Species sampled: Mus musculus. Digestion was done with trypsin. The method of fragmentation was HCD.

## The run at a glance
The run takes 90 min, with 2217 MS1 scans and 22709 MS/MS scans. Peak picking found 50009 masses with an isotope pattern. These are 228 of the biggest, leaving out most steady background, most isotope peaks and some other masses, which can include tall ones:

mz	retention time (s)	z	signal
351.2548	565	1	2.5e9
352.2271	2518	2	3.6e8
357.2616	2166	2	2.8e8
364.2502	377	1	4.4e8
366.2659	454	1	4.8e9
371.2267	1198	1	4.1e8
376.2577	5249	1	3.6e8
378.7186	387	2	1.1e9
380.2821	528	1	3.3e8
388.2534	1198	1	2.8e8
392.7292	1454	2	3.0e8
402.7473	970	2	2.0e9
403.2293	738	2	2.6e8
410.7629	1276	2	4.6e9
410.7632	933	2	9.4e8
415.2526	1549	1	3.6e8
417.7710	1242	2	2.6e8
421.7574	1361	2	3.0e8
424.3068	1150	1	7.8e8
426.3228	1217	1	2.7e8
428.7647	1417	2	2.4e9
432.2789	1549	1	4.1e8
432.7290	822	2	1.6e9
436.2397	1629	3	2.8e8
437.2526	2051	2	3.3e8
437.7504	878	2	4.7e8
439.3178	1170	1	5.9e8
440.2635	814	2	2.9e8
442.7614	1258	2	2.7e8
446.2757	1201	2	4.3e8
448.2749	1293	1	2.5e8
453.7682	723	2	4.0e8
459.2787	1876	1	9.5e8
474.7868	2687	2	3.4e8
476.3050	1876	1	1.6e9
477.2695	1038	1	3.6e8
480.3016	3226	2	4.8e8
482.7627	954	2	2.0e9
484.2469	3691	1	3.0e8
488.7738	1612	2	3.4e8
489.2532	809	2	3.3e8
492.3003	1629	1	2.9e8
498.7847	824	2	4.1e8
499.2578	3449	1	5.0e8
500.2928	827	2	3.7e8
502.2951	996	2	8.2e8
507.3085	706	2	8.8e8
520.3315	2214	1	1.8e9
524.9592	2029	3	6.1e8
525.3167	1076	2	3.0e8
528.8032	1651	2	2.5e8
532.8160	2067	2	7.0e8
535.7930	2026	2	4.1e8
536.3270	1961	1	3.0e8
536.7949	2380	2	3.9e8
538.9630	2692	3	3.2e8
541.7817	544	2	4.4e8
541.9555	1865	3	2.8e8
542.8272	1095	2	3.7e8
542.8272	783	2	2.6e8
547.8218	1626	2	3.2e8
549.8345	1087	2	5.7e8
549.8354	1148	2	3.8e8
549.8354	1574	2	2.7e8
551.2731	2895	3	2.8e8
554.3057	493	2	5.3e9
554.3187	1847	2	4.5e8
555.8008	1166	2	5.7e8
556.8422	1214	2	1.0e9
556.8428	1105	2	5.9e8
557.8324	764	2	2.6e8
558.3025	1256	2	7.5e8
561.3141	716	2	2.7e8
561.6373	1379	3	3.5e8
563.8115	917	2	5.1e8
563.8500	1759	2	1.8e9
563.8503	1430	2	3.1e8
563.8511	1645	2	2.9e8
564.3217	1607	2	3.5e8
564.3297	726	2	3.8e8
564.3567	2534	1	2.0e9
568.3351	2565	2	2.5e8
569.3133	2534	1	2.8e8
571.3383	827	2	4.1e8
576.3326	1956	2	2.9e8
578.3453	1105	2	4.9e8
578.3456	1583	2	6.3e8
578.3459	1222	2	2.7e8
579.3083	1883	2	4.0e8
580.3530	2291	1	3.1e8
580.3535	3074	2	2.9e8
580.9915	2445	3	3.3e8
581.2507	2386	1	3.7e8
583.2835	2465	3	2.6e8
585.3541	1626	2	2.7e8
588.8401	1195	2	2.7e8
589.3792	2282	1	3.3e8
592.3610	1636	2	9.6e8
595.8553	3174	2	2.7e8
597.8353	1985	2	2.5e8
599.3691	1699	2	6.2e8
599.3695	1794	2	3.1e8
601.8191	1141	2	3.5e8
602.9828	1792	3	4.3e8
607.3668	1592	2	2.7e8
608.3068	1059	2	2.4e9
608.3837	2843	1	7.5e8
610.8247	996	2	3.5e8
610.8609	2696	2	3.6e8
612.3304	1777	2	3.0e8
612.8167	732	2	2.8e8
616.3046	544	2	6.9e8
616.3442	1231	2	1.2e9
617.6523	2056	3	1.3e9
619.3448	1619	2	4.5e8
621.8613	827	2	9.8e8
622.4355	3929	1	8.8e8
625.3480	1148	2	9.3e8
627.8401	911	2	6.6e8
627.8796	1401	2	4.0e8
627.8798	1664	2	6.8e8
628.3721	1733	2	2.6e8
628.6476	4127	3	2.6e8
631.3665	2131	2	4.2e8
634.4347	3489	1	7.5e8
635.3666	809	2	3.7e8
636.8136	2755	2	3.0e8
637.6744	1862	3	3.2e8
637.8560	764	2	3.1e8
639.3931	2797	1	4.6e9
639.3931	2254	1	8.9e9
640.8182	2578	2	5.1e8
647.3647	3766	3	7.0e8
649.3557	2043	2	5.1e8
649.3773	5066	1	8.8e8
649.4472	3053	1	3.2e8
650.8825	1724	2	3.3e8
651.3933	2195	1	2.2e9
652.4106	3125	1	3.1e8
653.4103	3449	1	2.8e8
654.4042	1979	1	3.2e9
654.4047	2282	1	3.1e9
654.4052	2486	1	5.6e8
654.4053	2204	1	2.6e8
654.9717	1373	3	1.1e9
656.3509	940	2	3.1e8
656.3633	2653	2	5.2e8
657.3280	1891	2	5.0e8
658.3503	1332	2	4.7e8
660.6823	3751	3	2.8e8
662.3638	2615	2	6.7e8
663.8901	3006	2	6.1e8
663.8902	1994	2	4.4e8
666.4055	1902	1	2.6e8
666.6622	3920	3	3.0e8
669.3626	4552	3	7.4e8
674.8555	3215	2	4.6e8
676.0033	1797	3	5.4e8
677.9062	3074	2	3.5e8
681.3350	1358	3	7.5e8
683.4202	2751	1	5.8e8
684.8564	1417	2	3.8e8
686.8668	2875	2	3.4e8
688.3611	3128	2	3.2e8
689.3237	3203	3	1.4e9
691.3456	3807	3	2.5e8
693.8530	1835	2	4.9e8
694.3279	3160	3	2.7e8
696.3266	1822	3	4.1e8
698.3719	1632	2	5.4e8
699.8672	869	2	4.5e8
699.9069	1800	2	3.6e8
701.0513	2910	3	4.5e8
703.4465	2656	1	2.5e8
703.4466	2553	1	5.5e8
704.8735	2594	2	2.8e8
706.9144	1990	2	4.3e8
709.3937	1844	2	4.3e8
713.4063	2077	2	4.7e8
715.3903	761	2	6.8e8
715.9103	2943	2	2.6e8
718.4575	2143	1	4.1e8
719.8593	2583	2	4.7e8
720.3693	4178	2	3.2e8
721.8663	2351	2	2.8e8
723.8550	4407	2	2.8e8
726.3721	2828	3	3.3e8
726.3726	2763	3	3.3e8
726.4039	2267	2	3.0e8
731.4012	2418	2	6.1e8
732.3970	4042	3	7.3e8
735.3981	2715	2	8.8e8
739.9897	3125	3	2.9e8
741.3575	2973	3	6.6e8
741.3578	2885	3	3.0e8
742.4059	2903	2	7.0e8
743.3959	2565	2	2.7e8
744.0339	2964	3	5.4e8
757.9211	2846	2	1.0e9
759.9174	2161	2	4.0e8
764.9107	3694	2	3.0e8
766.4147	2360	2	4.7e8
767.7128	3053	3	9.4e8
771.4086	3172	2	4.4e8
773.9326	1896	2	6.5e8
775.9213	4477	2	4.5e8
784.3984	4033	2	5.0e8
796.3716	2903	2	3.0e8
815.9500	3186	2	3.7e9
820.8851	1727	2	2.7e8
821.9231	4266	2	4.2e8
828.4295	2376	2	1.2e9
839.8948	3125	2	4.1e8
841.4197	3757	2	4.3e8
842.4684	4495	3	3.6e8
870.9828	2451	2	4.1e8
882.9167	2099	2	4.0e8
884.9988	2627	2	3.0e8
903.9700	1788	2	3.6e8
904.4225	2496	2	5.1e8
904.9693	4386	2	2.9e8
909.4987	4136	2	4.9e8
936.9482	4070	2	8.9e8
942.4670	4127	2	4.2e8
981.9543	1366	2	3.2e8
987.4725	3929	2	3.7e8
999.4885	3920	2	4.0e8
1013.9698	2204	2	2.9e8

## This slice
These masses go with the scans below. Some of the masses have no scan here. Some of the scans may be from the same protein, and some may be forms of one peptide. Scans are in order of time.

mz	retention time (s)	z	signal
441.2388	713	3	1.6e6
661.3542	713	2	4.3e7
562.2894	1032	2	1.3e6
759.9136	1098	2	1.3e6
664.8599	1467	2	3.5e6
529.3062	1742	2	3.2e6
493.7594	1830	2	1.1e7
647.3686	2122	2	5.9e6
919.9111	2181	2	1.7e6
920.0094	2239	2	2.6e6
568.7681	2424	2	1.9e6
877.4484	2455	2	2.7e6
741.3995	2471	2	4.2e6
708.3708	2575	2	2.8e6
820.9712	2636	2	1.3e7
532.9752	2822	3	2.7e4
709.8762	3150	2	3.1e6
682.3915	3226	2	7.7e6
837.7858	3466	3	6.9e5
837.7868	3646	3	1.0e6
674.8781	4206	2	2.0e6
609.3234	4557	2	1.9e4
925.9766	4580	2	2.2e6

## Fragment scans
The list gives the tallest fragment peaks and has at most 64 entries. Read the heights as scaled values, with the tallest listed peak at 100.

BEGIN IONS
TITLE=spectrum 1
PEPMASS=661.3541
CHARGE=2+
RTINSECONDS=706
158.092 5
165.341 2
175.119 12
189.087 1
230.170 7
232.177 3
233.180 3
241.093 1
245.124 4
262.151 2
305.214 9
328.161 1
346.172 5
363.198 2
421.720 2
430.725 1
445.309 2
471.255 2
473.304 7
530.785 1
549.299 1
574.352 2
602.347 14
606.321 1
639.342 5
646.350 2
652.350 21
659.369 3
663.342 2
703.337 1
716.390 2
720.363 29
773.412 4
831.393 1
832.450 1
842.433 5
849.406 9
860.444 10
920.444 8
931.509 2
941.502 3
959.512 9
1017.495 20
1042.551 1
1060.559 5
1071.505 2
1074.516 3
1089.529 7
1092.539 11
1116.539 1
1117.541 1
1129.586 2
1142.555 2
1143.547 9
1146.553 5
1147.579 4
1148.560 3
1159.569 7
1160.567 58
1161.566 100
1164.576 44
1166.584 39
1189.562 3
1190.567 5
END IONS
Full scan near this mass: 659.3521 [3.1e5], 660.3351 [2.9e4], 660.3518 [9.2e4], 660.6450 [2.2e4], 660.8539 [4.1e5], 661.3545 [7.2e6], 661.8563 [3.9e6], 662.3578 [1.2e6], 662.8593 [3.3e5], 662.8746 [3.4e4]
Proposed sequence: [TMTpro]-PAEGGGSVTSR [secure, 99%]
Explained peaks: 720.363 y8; 652.350 parent-18(2+); 602.347 b3; 175.119 y1; 860.444 b7; 305.214 intact tag; 849.406 y9; 959.512 b8; 920.444 y10; 473.304 b2; 1060.559 b9; 842.433 b7-18; 346.172 y3-17; 158.092 y1-17; 773.412 b6; 245.124 y2-17; 659.369 b4; 941.502 b8-18; 663.342 y7; 363.198 y3; 262.151 y2; 574.352 a3; 445.309 a2; 716.390 b5; 1129.586 b10-18; 606.321 y6; 831.393 y9-18; 703.337 y8-17; 1042.551 b9-18; 832.450 a7; 549.299 y5

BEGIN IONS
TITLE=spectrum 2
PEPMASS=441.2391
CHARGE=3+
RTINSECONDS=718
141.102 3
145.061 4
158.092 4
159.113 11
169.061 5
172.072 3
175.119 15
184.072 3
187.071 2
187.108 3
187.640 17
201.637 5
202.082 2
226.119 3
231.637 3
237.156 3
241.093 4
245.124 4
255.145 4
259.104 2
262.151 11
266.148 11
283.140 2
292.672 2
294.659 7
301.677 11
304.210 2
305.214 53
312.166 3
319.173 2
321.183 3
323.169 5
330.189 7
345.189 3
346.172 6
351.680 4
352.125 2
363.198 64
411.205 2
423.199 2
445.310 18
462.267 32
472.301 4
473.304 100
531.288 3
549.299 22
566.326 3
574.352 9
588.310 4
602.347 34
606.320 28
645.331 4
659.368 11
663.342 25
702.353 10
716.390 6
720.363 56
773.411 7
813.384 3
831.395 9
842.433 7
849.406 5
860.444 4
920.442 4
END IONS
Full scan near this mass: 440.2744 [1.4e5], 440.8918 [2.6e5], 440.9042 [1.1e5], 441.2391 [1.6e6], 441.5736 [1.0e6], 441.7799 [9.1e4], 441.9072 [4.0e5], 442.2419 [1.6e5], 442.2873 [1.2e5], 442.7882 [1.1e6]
Same neutral mass as scan 1, at another charge and at about the same time. Recurring here: that scan's y2, y3, y5, y6, y7, y8, y9 and y10.
Proposed sequence: [TMTpro]-PAEGGGSVTSR [secure, 99%]
Explained peaks: 473.304 b2; 363.198 y3; 720.363 y8; 305.214 intact tag; 602.347 b3; 462.267 y4; 606.320 y6; 663.342 y7; 549.299 y5; 445.310 a2; 175.119 y1; 262.151 y2; 659.368 b4; 266.148 y5-18(2+); 159.113 internal SV-28; 702.353 y8-18; 831.395 y9-18; 574.352 a3; 294.659 y6-18(2+); 842.433 b7-18; 773.411 b6; 716.390 b5; 346.172 y3-17; 169.061 internal EG-18; 849.406 y9; 323.169 y7-18(2+); 245.124 y2-17; 158.092 y1-17; 645.331 y7-18; 588.310 y6-18; 351.680 y8-18(2+); 860.444 b7; 920.442 y10; 145.061 internal GS; 345.189 y3-18; 172.072 internal GGG; 531.288 y5-18; 231.637 y4(2+); 184.072 internal GGS-18; 187.108 internal SV; 202.082 internal GGS; 259.104 internal GGGS; 187.071 internal EG

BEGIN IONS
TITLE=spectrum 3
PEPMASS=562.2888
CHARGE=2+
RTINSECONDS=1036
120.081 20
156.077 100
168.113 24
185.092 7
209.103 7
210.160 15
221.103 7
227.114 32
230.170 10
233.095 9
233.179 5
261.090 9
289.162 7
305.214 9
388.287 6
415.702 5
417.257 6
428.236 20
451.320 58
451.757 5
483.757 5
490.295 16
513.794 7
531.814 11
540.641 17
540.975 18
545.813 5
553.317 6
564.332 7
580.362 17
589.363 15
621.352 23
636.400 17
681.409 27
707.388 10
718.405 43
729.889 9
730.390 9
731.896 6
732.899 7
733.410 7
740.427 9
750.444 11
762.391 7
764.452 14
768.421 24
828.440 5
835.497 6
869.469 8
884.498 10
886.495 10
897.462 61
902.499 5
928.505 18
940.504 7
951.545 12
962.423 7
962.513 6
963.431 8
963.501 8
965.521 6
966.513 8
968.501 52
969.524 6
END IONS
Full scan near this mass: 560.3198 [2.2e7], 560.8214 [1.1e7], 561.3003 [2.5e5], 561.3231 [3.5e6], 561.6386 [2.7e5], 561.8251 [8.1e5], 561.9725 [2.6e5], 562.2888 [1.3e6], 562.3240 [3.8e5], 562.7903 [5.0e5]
Proposed sequence: [TMTpro]-GTTGFEAH [probable, 95%]
Explained peaks: 156.077 y1; 897.462 b6; 968.501 b7; 227.114 y2; 768.421 b5; 621.352 b4; 120.081 immonium F; 305.214 intact tag; 740.427 a5; 869.469 a6; 209.103 y2-18; 940.504 a7; 564.332 b3

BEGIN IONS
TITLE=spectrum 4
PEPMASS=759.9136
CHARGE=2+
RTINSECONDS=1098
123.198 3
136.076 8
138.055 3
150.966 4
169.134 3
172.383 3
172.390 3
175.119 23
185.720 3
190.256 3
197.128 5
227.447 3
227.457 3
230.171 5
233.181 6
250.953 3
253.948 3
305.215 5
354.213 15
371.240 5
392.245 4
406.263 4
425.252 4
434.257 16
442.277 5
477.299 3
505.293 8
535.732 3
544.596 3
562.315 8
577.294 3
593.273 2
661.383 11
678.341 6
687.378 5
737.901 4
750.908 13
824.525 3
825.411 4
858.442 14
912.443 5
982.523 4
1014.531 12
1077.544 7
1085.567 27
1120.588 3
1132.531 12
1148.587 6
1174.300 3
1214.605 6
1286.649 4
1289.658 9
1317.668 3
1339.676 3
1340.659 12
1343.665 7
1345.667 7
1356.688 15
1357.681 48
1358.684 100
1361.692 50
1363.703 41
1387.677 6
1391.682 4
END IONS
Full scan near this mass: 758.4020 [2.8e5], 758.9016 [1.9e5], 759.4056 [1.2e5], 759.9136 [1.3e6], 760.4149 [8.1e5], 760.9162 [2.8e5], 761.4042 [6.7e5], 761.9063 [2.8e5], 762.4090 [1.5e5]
Proposed sequence: [TMTpro]-EAGVGNGTSAPVR [secure, 99%]
Explained peaks: 1085.567 y12; 175.119 y1; 434.257 b1; 354.213 y3-17; 858.442 y9; 750.908 parent-18(2+); 1014.531 y11; 661.383 b4; 505.293 b2; 562.315 b3; 1077.544 b9; 1148.587 b10; 305.215 intact tag; 687.378 y7; 371.240 y3; 442.277 y4; 406.263 a1; 425.252 y4-17; 1120.588 a10; 477.299 a2

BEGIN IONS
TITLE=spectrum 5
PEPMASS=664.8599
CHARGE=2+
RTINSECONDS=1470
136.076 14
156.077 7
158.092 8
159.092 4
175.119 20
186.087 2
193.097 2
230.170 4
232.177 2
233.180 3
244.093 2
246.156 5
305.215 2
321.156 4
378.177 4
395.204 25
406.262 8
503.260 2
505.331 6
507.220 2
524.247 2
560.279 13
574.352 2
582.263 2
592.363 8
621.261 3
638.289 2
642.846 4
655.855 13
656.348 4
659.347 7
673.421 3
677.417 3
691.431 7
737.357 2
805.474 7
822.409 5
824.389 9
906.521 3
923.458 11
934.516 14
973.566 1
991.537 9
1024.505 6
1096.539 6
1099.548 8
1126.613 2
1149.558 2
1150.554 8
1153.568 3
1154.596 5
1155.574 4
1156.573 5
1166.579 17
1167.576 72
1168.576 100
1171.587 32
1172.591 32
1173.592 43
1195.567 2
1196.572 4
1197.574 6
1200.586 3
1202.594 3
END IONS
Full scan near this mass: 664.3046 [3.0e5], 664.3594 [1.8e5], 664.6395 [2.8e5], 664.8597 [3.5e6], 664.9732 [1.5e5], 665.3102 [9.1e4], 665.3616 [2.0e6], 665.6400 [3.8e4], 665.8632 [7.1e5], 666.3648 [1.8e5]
Proposed sequence: [TMTpro]-TVSVNEGYR [secure, 99%]
Explained peaks: 395.204 y3; 175.119 y1; 934.516 b6; 136.076 immonium Y; 655.855 parent-18(2+); 923.458 y8; 824.389 y7; 991.537 b7; 592.363 b3; 406.262 b1; 158.092 y1-17; 691.431 b4; 805.474 b5; 505.331 b2; 1154.596 b8; 378.177 y3-17; 656.348 parent-17(2+); 321.156 y2-17; 621.261 y5-17; 906.521 a6; 673.421 b4-18; 1126.613 a8; 305.215 intact tag; 524.247 y4; 638.289 y5; 574.352 b3-18; 737.357 y6; 507.220 y4-17

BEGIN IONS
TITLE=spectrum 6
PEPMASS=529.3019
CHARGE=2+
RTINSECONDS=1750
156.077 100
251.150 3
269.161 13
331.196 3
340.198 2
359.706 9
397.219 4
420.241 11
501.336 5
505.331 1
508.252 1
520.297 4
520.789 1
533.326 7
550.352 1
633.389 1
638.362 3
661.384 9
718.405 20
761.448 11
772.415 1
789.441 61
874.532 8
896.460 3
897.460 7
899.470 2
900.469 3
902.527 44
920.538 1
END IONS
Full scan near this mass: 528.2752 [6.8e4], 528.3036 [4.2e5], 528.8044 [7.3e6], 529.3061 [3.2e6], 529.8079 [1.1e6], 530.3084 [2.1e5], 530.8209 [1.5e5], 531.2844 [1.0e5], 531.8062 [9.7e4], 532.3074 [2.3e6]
Proposed sequence: [TMTpro]-DIQGALH [secure, 99%]
Explained peaks: 156.077 y1; 789.441 b5; 902.527 b6; 718.405 b4; 269.161 y2; 761.448 a5; 420.241 b1; 661.384 b3; 874.532 a6; 533.326 b2; 520.297 parent-18(2+); 397.219 y4; 251.150 y2-18; 638.362 y6; 340.198 y3; 520.789 parent-17(2+); 772.415 b5-17; 633.389 a3; 505.331 a2; 508.252 y5-17

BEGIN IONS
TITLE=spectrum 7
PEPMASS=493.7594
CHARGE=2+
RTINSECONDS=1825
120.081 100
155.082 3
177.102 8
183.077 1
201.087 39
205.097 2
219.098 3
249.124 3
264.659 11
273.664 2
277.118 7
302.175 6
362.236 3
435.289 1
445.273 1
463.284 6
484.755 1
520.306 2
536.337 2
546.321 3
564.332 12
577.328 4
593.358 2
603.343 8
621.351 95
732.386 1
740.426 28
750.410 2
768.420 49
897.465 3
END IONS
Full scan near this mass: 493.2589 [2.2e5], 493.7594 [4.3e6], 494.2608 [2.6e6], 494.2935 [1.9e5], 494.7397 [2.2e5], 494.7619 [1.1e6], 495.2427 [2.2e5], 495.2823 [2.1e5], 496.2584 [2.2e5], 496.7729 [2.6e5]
Against scan 3, this peptide measures about 137.06 Da lighter. Recurring here: that scan's b3, b4, b5 and b6.
Proposed sequence: [TMTpro]-GTTGFEA [secure, 99%]
Explained peaks: 120.081 immonium F; 621.351 b4; 768.420 b5; 201.087 y2-18; 740.426 a5; 564.332 b3; 177.102 internal GF-28; 603.343 b4-18; 277.118 internal FE; 463.284 b2; 546.321 b3-18; 219.098 y2; 362.236 b1; 249.124 internal FE-28; 897.465 b6; 593.358 a4; 205.097 internal GF; 536.337 a3; 750.410 b5-18; 445.273 b2-18; 435.289 a2; 484.755 parent-18(2+)

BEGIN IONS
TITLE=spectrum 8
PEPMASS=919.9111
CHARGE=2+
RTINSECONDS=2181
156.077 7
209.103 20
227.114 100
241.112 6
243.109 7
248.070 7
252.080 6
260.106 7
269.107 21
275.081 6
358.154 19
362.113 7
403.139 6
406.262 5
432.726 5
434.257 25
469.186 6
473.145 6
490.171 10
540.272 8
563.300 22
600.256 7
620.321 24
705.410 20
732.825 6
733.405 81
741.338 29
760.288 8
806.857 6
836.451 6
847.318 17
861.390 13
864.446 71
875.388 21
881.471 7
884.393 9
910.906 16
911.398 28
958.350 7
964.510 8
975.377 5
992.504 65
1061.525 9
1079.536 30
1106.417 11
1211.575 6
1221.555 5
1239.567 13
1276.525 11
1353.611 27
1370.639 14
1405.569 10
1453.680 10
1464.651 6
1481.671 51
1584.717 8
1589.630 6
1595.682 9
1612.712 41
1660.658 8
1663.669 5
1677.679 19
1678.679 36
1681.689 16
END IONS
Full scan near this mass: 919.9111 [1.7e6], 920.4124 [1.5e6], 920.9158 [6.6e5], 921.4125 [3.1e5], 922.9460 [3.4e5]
Proposed sequence: [TMTpro]-EEGLMQSC[Carbamidomethyl]NQMHA [secure, 99%]
Explained peaks: 227.114 y2; 733.405 b4; 864.446 b5; 992.504 b6; 1481.671 b10; 1612.712 b11; 1079.536 b7; 911.398 parent-17(2+); 1353.611 b9; 434.257 b1; 620.321 b3; 563.300 b2; 875.388 b12(2+); 269.107 internal MH; 705.410 a4; 209.103 y2-18; 358.154 y3; 847.318 y7; 910.906 parent-18(2+); 1239.567 b8; 1276.525 y11; 1106.417 y9; 1453.680 a10; 1405.569 y12; 490.171 internal QSC[Carbamidomethyl]N; 1061.525 b7-18; 1595.682 b11-17; 964.510 a6; 760.288 y6; 1584.717 a11; 248.070 internal SC[Carbamidomethyl]; 260.106 internal MQ; 958.350 y8-17; 600.256 y5; 362.113 internal SC[Carbamidomethyl]N; 243.109 internal NQ; 1464.651 b10-17; 836.451 a5; 469.186 y4-17; 1211.575 a8; 275.081 internal C[Carbamidomethyl]N; 403.139 internal C[Carbamidomethyl]NQ; 241.112 internal MH-28; 1221.555 b8-18; 975.377 y8; 406.262 a1

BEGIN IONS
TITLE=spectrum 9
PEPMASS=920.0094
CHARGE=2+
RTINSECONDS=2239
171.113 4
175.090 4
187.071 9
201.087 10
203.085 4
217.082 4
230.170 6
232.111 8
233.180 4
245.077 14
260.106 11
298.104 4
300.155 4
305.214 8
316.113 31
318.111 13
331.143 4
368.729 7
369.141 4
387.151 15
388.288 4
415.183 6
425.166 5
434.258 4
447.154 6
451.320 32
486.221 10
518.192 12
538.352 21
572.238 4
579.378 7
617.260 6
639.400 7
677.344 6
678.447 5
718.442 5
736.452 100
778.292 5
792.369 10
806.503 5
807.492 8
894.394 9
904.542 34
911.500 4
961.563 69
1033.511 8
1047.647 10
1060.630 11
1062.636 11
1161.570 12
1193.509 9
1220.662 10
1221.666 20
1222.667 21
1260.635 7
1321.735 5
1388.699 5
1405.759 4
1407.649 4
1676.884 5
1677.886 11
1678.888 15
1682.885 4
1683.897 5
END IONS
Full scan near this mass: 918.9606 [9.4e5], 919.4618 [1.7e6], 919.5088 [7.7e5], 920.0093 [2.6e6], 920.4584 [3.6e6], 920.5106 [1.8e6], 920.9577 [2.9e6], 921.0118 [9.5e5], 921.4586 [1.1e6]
Proposed sequence: [TMTpro]-EQDDGALQVQK[TMTpro] [secure, 99%]
Explained peaks: 451.320 y1; 1161.570 b8; 792.369 b4; 1047.647 y7; 305.214 intact tag; 1033.511 b7; 579.378 y2; 1260.635 b9; 677.344 b3; 678.447 y3; 1388.699 b10; 806.503 y4; 434.258 b1; 911.500 parent-17(2+); 1405.759 y10

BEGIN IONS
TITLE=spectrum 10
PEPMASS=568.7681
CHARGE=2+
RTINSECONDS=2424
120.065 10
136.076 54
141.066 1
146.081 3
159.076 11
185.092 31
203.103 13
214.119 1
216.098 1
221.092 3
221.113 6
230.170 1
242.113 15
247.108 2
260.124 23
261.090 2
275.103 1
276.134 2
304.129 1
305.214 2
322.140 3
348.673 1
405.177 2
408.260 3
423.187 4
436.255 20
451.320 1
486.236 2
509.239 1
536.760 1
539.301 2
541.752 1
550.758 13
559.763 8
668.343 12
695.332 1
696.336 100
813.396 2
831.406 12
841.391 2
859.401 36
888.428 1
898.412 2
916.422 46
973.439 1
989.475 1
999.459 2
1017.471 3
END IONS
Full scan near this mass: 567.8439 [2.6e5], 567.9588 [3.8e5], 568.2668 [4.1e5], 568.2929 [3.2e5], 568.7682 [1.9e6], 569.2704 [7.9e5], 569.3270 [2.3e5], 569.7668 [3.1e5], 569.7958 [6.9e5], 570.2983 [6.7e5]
Proposed sequence: [TMTpro]-MMEYGTT [secure, 98%]
Explained peaks: 696.336 b3; 136.076 immonium Y; 916.422 b5; 859.401 b4; 260.124 y3-18; 436.255 b1; 203.103 y2-18; 831.406 a4; 668.343 a3; 159.076 internal GT; 120.065 y1; 559.763 parent-18(2+); 221.113 y2; 423.187 y4-18; 1017.471 b6; 221.092 internal YG; 408.260 a1; 322.140 internal YGT; 539.301 a2; 305.214 intact tag; 999.459 b6-18; 841.391 b4-18; 898.412 b5-18; 261.090 internal ME; 989.475 a6; 141.066 internal GT-18; 888.428 a5; 304.129 internal YGT-18

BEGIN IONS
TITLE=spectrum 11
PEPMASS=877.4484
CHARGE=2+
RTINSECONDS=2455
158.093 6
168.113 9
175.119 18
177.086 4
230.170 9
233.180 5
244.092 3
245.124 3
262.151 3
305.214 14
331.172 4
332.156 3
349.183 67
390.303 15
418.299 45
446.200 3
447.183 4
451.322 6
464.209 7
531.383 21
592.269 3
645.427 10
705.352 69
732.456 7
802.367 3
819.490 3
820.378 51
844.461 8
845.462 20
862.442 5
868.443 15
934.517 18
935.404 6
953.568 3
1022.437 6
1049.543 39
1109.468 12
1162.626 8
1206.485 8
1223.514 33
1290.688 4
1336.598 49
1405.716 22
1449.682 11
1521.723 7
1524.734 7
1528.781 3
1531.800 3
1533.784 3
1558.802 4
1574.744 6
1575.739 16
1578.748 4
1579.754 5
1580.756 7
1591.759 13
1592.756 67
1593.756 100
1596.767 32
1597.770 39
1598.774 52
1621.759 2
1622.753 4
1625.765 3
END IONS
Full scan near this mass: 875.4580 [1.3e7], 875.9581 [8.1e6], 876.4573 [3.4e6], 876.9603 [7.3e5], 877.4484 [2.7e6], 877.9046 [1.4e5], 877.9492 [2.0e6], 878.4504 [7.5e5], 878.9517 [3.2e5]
Proposed sequence: [TMTpro]-LINSSDDLQDSSR [secure, 99%]
Explained peaks: 705.352 y6; 349.183 y3; 820.378 y7; 1336.598 y12; 418.299 b1; 1049.543 b7; 1223.514 y11; 1405.716 b10; 531.383 b2; 934.517 b6; 175.119 y1; 868.443 parent-18(2+); 390.303 a1; 305.214 intact tag; 1109.468 y10; 645.427 b3; 1162.626 b8; 1206.485 y11-17; 732.456 b4; 464.209 y4; 1022.437 y9; 158.093 y1-17; 935.404 y8; 1290.688 b9; 331.172 y3-18; 447.183 y4-17; 592.269 y5; 262.151 y2; 245.124 y2-17; 819.490 b5; 802.367 y7-18; 332.156 y3-17; 244.092 internal QD; 446.200 y4-18

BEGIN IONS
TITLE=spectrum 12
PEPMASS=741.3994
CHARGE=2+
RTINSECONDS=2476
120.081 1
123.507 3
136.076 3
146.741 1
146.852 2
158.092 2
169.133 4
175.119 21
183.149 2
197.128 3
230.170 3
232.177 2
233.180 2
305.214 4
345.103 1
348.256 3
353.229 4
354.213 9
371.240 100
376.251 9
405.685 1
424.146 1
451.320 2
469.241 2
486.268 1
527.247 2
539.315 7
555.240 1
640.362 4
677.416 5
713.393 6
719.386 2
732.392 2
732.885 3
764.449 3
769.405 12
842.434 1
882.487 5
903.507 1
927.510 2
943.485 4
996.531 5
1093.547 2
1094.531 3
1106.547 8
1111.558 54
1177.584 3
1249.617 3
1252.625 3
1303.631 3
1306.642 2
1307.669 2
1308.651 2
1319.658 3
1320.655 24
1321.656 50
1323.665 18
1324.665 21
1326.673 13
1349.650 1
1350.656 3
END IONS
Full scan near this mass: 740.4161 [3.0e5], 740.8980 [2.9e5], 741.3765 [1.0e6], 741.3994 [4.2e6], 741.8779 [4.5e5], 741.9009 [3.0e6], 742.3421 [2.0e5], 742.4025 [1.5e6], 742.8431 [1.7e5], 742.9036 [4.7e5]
Proposed sequence: [TMTpro]-AYTELNDPVR [secure, 99%]
Explained peaks: 371.240 y3; 1111.558 b7; 175.119 y1; 769.405 b4; 376.251 b1; 354.213 y3-17; 1106.547 y9; 539.315 b2; 713.393 y6; 882.487 b5; 996.531 b6; 169.133 internal PV-28; 640.362 b3; 943.485 y8; 305.214 intact tag; 353.229 y3-18; 136.076 immonium Y; 732.885 parent-17(2+); 197.128 internal PV; 348.256 a1; 1094.531 b7-17; 1307.669 b9; 732.392 parent-18(2+); 1093.547 b7-18; 469.241 y4-17; 158.092 y1-17; 486.268 y4; 842.434 y7

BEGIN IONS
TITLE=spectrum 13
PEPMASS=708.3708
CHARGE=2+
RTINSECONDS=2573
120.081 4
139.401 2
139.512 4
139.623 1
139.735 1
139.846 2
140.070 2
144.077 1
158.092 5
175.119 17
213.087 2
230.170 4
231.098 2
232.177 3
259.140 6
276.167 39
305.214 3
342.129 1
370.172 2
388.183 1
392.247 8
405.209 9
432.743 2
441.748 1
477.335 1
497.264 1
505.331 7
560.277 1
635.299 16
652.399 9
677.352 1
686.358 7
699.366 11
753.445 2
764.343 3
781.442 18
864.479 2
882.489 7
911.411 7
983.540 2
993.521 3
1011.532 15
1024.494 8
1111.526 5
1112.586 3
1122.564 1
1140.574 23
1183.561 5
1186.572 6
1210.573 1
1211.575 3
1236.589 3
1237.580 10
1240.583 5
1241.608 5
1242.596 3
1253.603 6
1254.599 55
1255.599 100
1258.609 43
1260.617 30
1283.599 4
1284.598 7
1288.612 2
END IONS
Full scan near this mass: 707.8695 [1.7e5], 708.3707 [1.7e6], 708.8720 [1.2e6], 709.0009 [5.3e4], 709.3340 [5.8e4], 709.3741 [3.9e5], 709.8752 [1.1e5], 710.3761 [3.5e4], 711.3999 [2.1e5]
Proposed sequence: [TMTpro]-SLFETEETR [secure, 99%]
Explained peaks: 276.167 y2; 1140.574 b7; 781.442 b4; 175.119 y1; 635.299 y5; 1011.532 b6; 699.366 parent-18(2+); 652.399 b3; 405.209 y3; 1024.494 y8; 392.247 b1; 911.411 y7; 505.331 b2; 882.489 b5; 259.140 y2-17; 158.092 y1-17; 120.081 immonium F; 764.343 y6; 1112.586 a7; 993.521 b6-18; 305.214 intact tag; 864.479 b5-18; 231.098 internal ET; 213.087 internal ET-18; 983.540 a6; 753.445 a4; 388.183 y3-17; 1122.564 b7-18; 477.335 a2

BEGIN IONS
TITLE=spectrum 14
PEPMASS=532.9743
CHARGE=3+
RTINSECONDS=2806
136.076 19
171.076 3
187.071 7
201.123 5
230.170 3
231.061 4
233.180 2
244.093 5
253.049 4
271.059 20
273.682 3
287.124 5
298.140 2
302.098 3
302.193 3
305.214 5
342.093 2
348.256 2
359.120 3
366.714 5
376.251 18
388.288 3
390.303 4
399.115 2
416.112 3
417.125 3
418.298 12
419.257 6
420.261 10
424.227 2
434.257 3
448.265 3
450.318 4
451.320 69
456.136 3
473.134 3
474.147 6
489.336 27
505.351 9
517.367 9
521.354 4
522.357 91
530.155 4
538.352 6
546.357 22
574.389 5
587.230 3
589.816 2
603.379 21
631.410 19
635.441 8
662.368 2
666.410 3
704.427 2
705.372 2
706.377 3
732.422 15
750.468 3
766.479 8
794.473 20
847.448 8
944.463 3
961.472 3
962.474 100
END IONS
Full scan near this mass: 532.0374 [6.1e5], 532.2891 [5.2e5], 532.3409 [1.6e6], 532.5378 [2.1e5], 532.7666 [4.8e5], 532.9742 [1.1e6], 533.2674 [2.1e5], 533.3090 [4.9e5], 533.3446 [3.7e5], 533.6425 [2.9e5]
Proposed sequence: [TMTpro]-ALGGEDDLAK[TMTpro] [secure, 99%]
Explained peaks: 962.474 b7; 522.357 y2; 451.320 y1; 489.336 b2; 546.357 b3; 603.379 b4; 376.251 b1; 732.422 b5; 847.448 b6; 635.441 y3; 187.071 internal GE; 305.214 intact tag; 244.093 internal GGE; 231.061 internal DD; 359.120 internal GGED; 417.125 internal GEDD; 302.098 internal GED; 944.463 b7-18; 750.468 y4; 704.427 a5; 348.256 a1

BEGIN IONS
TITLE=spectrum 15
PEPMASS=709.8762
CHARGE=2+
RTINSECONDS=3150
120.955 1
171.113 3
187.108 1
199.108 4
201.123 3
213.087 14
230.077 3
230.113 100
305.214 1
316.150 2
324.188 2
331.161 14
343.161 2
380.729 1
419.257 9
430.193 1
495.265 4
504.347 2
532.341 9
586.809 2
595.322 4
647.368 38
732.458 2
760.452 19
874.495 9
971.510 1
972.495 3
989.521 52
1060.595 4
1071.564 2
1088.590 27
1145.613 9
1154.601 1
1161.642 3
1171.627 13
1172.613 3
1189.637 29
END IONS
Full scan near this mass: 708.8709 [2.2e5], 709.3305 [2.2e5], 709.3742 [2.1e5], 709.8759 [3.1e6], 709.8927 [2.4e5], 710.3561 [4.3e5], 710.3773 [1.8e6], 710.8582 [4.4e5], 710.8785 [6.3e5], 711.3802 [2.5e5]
Proposed sequence: not identified

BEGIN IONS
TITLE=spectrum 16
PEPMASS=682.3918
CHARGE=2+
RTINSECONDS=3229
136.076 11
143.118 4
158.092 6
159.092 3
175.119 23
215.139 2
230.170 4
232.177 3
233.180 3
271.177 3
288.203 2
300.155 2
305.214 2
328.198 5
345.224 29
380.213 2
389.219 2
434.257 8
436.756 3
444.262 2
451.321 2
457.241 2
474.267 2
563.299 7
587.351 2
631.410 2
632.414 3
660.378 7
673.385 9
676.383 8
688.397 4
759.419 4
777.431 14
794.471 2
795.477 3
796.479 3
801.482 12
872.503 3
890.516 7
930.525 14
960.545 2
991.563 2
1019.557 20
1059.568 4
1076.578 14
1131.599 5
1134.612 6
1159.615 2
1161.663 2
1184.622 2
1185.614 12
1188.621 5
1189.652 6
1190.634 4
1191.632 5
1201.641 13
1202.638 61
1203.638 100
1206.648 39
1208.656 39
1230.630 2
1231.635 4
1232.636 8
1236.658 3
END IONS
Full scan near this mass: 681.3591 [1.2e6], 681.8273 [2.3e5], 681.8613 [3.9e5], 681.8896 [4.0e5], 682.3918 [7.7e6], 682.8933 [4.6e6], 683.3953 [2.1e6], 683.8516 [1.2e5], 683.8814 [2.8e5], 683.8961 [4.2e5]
Proposed sequence: [TMTpro]-EELTLEGIR [secure, 99%]
Explained peaks: 345.224 y3; 175.119 y1; 1019.557 b6; 1076.578 b7; 930.525 y8; 777.431 b4; 801.482 y7; 673.385 parent-18(2+); 676.383 b3; 434.257 b1; 890.516 b5; 563.299 b2; 1189.652 b8; 158.092 y1-17; 328.198 y3-17; 688.397 y6; 759.419 b4-18; 872.503 b5-18; 271.177 y2-17; 587.351 y5; 1161.663 a8; 305.214 intact tag; 457.241 y4-17; 300.155 internal LEG; 474.267 y4; 288.203 y2; 991.563 a6

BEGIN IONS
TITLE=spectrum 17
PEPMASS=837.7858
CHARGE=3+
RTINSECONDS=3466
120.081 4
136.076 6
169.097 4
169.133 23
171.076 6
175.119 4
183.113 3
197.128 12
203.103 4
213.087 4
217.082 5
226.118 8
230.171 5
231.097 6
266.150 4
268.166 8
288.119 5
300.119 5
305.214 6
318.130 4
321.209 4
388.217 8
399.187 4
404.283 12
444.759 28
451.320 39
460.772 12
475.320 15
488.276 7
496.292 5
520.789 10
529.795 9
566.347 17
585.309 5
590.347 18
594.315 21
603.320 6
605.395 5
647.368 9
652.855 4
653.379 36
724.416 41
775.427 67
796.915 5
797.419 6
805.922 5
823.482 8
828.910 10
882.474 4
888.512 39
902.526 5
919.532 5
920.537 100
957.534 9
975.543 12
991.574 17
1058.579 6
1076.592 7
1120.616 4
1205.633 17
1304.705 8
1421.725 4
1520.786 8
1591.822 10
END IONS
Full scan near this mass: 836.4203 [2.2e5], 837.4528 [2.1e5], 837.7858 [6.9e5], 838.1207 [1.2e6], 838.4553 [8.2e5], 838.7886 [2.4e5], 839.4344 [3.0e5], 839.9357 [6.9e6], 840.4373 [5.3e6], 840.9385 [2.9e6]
Proposed sequence: [TMTpro]-VADGQISTEVSEAPVASDK[TMTpro] [secure, 99%]
Explained peaks: 920.537 y6; 775.427 b5; 724.416 y4; 451.320 y1; 888.512 b6; 653.379 y3; 169.133 internal PV-28; 590.347 b3; 1205.633 b9; 991.574 y7; 566.347 y2; 475.320 b2; 460.772 y6(2+); 975.543 b7; 404.283 b1; 197.128 internal PV; 1591.822 b13; 647.368 b4; 957.534 b7-18; 1304.705 b10; 268.166 internal APV; 823.482 y5; 1520.786 b12; 1076.592 b8; 231.097 internal TE; 1058.579 b8-18; 305.214 intact tag; 288.119 internal SEA; 217.082 internal SE; 902.526 y6-18; 300.119 internal STE-18; 496.292 y7(2+); 169.097 internal AP; 203.103 internal TE-28; 213.087 internal TE-18; 1120.616 y8; 318.130 internal STE

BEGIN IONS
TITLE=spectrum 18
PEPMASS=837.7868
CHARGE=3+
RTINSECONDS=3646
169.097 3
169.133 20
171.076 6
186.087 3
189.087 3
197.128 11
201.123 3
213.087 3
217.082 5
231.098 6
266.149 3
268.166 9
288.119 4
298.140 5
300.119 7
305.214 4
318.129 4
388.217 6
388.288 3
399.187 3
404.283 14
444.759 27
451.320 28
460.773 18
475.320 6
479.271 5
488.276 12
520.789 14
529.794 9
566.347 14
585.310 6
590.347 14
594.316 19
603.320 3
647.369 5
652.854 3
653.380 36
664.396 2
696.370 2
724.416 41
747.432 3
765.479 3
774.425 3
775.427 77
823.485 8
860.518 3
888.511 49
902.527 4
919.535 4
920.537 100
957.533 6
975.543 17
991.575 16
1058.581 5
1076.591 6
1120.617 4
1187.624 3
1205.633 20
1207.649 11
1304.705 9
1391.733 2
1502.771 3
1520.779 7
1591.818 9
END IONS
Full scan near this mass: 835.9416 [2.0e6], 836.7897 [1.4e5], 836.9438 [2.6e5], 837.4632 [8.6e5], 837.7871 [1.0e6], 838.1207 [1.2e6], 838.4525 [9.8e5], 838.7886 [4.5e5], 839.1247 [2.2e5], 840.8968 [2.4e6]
The same precursor as scan 17, but 3 min later. Shared peaks include scan 17's y2, y3, y4, y5, y6, y6(2+), y7 and y8.
Proposed sequence: [TMTpro]-VADGQISTEVSEAPVASDK[TMTpro] [secure, 99%]
Explained peaks: 920.537 y6; 775.427 b5; 888.511 b6; 724.416 y4; 653.380 y3; 451.320 y1; 169.133 internal PV-28; 1205.633 b9; 460.773 y6(2+); 975.543 b7; 991.575 y7; 404.283 b1; 566.347 y2; 590.347 b3; 197.128 internal PV; 1207.649 y9; 1304.705 b10; 1591.818 b13; 268.166 internal APV; 823.485 y5; 1520.779 b12; 300.119 internal STE-18; 475.320 b2; 1076.591 b8; 957.533 b7-18; 231.098 internal TE; 171.076 internal ST-18; 1058.581 b8-18; 217.082 internal SE; 647.369 b4; 298.140 internal EAP; 1120.617 y8; 318.129 internal STE; 288.119 internal SEA; 305.214 intact tag; 902.527 y6-18; 189.087 internal ST; 747.432 a5; 1187.624 b9-18; 169.097 internal AP; 860.518 a6; 1502.771 b12-18; 213.087 internal TE-18; 201.123 internal IS; 186.087 internal GQ; 1391.733 b11

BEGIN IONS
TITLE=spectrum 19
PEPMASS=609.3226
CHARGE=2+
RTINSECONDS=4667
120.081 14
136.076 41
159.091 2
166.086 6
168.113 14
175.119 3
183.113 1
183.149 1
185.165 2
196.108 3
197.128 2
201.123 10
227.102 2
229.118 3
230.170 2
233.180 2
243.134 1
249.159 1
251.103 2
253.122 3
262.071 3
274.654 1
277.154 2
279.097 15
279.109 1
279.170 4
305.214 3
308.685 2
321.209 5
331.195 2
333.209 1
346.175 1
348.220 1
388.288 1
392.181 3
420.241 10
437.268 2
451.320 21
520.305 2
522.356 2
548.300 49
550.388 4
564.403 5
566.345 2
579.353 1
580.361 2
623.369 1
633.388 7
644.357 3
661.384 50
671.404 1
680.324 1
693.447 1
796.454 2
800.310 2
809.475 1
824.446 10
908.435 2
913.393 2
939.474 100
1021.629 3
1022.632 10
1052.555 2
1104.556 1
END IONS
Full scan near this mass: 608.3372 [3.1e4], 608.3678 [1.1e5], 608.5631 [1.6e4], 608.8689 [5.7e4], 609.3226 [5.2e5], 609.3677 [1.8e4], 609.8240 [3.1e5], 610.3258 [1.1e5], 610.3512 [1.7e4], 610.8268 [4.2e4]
Proposed sequence: [TMTpro]-DQIYDIF [secure, 98%]
Explained peaks: 939.474 b5; 661.384 b3; 548.300 b2; 136.076 immonium Y; 279.097 internal YD; 120.081 immonium F; 824.446 b4; 420.241 b1; 201.123 internal DI-28; 633.388 a3; 166.086 y1; 279.170 y2; 305.214 intact tag; 644.357 b3-17; 392.181 internal IYD; 229.118 internal DI; 1052.555 b6; 251.103 internal YD-28; 520.305 a2; 796.454 a4; 277.154 internal IY; 249.159 internal IY-28

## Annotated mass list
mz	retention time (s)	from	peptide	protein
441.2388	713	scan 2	[TMTpro]-PAEGGGSVTSR	Gad2
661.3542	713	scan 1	[TMTpro]-PAEGGGSVTSR	Gad2
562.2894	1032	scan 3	[TMTpro]-GTTGFEAH	Gad2
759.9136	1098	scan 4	[TMTpro]-EAGVGNGTSAPVR	Dcps
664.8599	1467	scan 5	[TMTpro]-TVSVNEGYR	Mtmr12
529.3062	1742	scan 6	[TMTpro]-DIQGALH	Exoc8
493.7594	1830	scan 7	[TMTpro]-GTTGFEA	Gad2
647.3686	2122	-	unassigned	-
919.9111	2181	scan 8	[TMTpro]-EEGLMQSC[Carbamidomethyl]NQMHA	Gad2
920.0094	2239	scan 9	[TMTpro]-EQDDGALQVQK[TMTpro]	Mtmr12
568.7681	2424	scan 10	[TMTpro]-MMEYGTT	Gad2
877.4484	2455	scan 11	[TMTpro]-LINSSDDLQDSSR	Mtmr12
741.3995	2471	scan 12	[TMTpro]-AYTELNDPVR	Kars1
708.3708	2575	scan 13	[TMTpro]-SLFETEETR	Kars1
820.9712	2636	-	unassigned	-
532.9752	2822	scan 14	[TMTpro]-ALGGEDDLAK[TMTpro]	Mtmr12
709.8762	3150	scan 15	unassigned	-
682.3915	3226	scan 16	[TMTpro]-EELTLEGIR	Eif4a1
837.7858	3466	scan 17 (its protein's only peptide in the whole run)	[TMTpro]-VADGQISTEVSEAPVASDK[TMTpro]	Slc6a1 (rests on one peptide)
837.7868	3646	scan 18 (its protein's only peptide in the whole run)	[TMTpro]-VADGQISTEVSEAPVASDK[TMTpro]	Slc6a1 (rests on one peptide)
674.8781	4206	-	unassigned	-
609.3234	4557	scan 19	[TMTpro]-DQIYDIF	Eif4a1
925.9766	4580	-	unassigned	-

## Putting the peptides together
- Scans 1, 2, 3, 7, 8 and 10: 5 peptides of Glutamate decarboxylase 2 (Gad2, P48320). These scans cover residues 55-65, 411-423, 463-470 and 537-543 of its 585 residues.
- Scans 5, 9, 11 and 14: 4 peptides of Myotubularin-related protein 12 (Mtmr12, Q80TA6). These scans cover residues 226-234, 284-294, 598-610 and 727-736 of its 747 residues.
- Scans 12 and 13: 2 peptides of Lysine--tRNA ligase (Kars1, Q99MN1). These scans cover residues 410-418 and 496-505 of its 595 residues.
- Scans 16 and 19: 2 peptides of Eukaryotic initiation factor 4A-I (Eif4a1, P60843). These scans cover residues 194-200 and 239-247 of its 406 residues.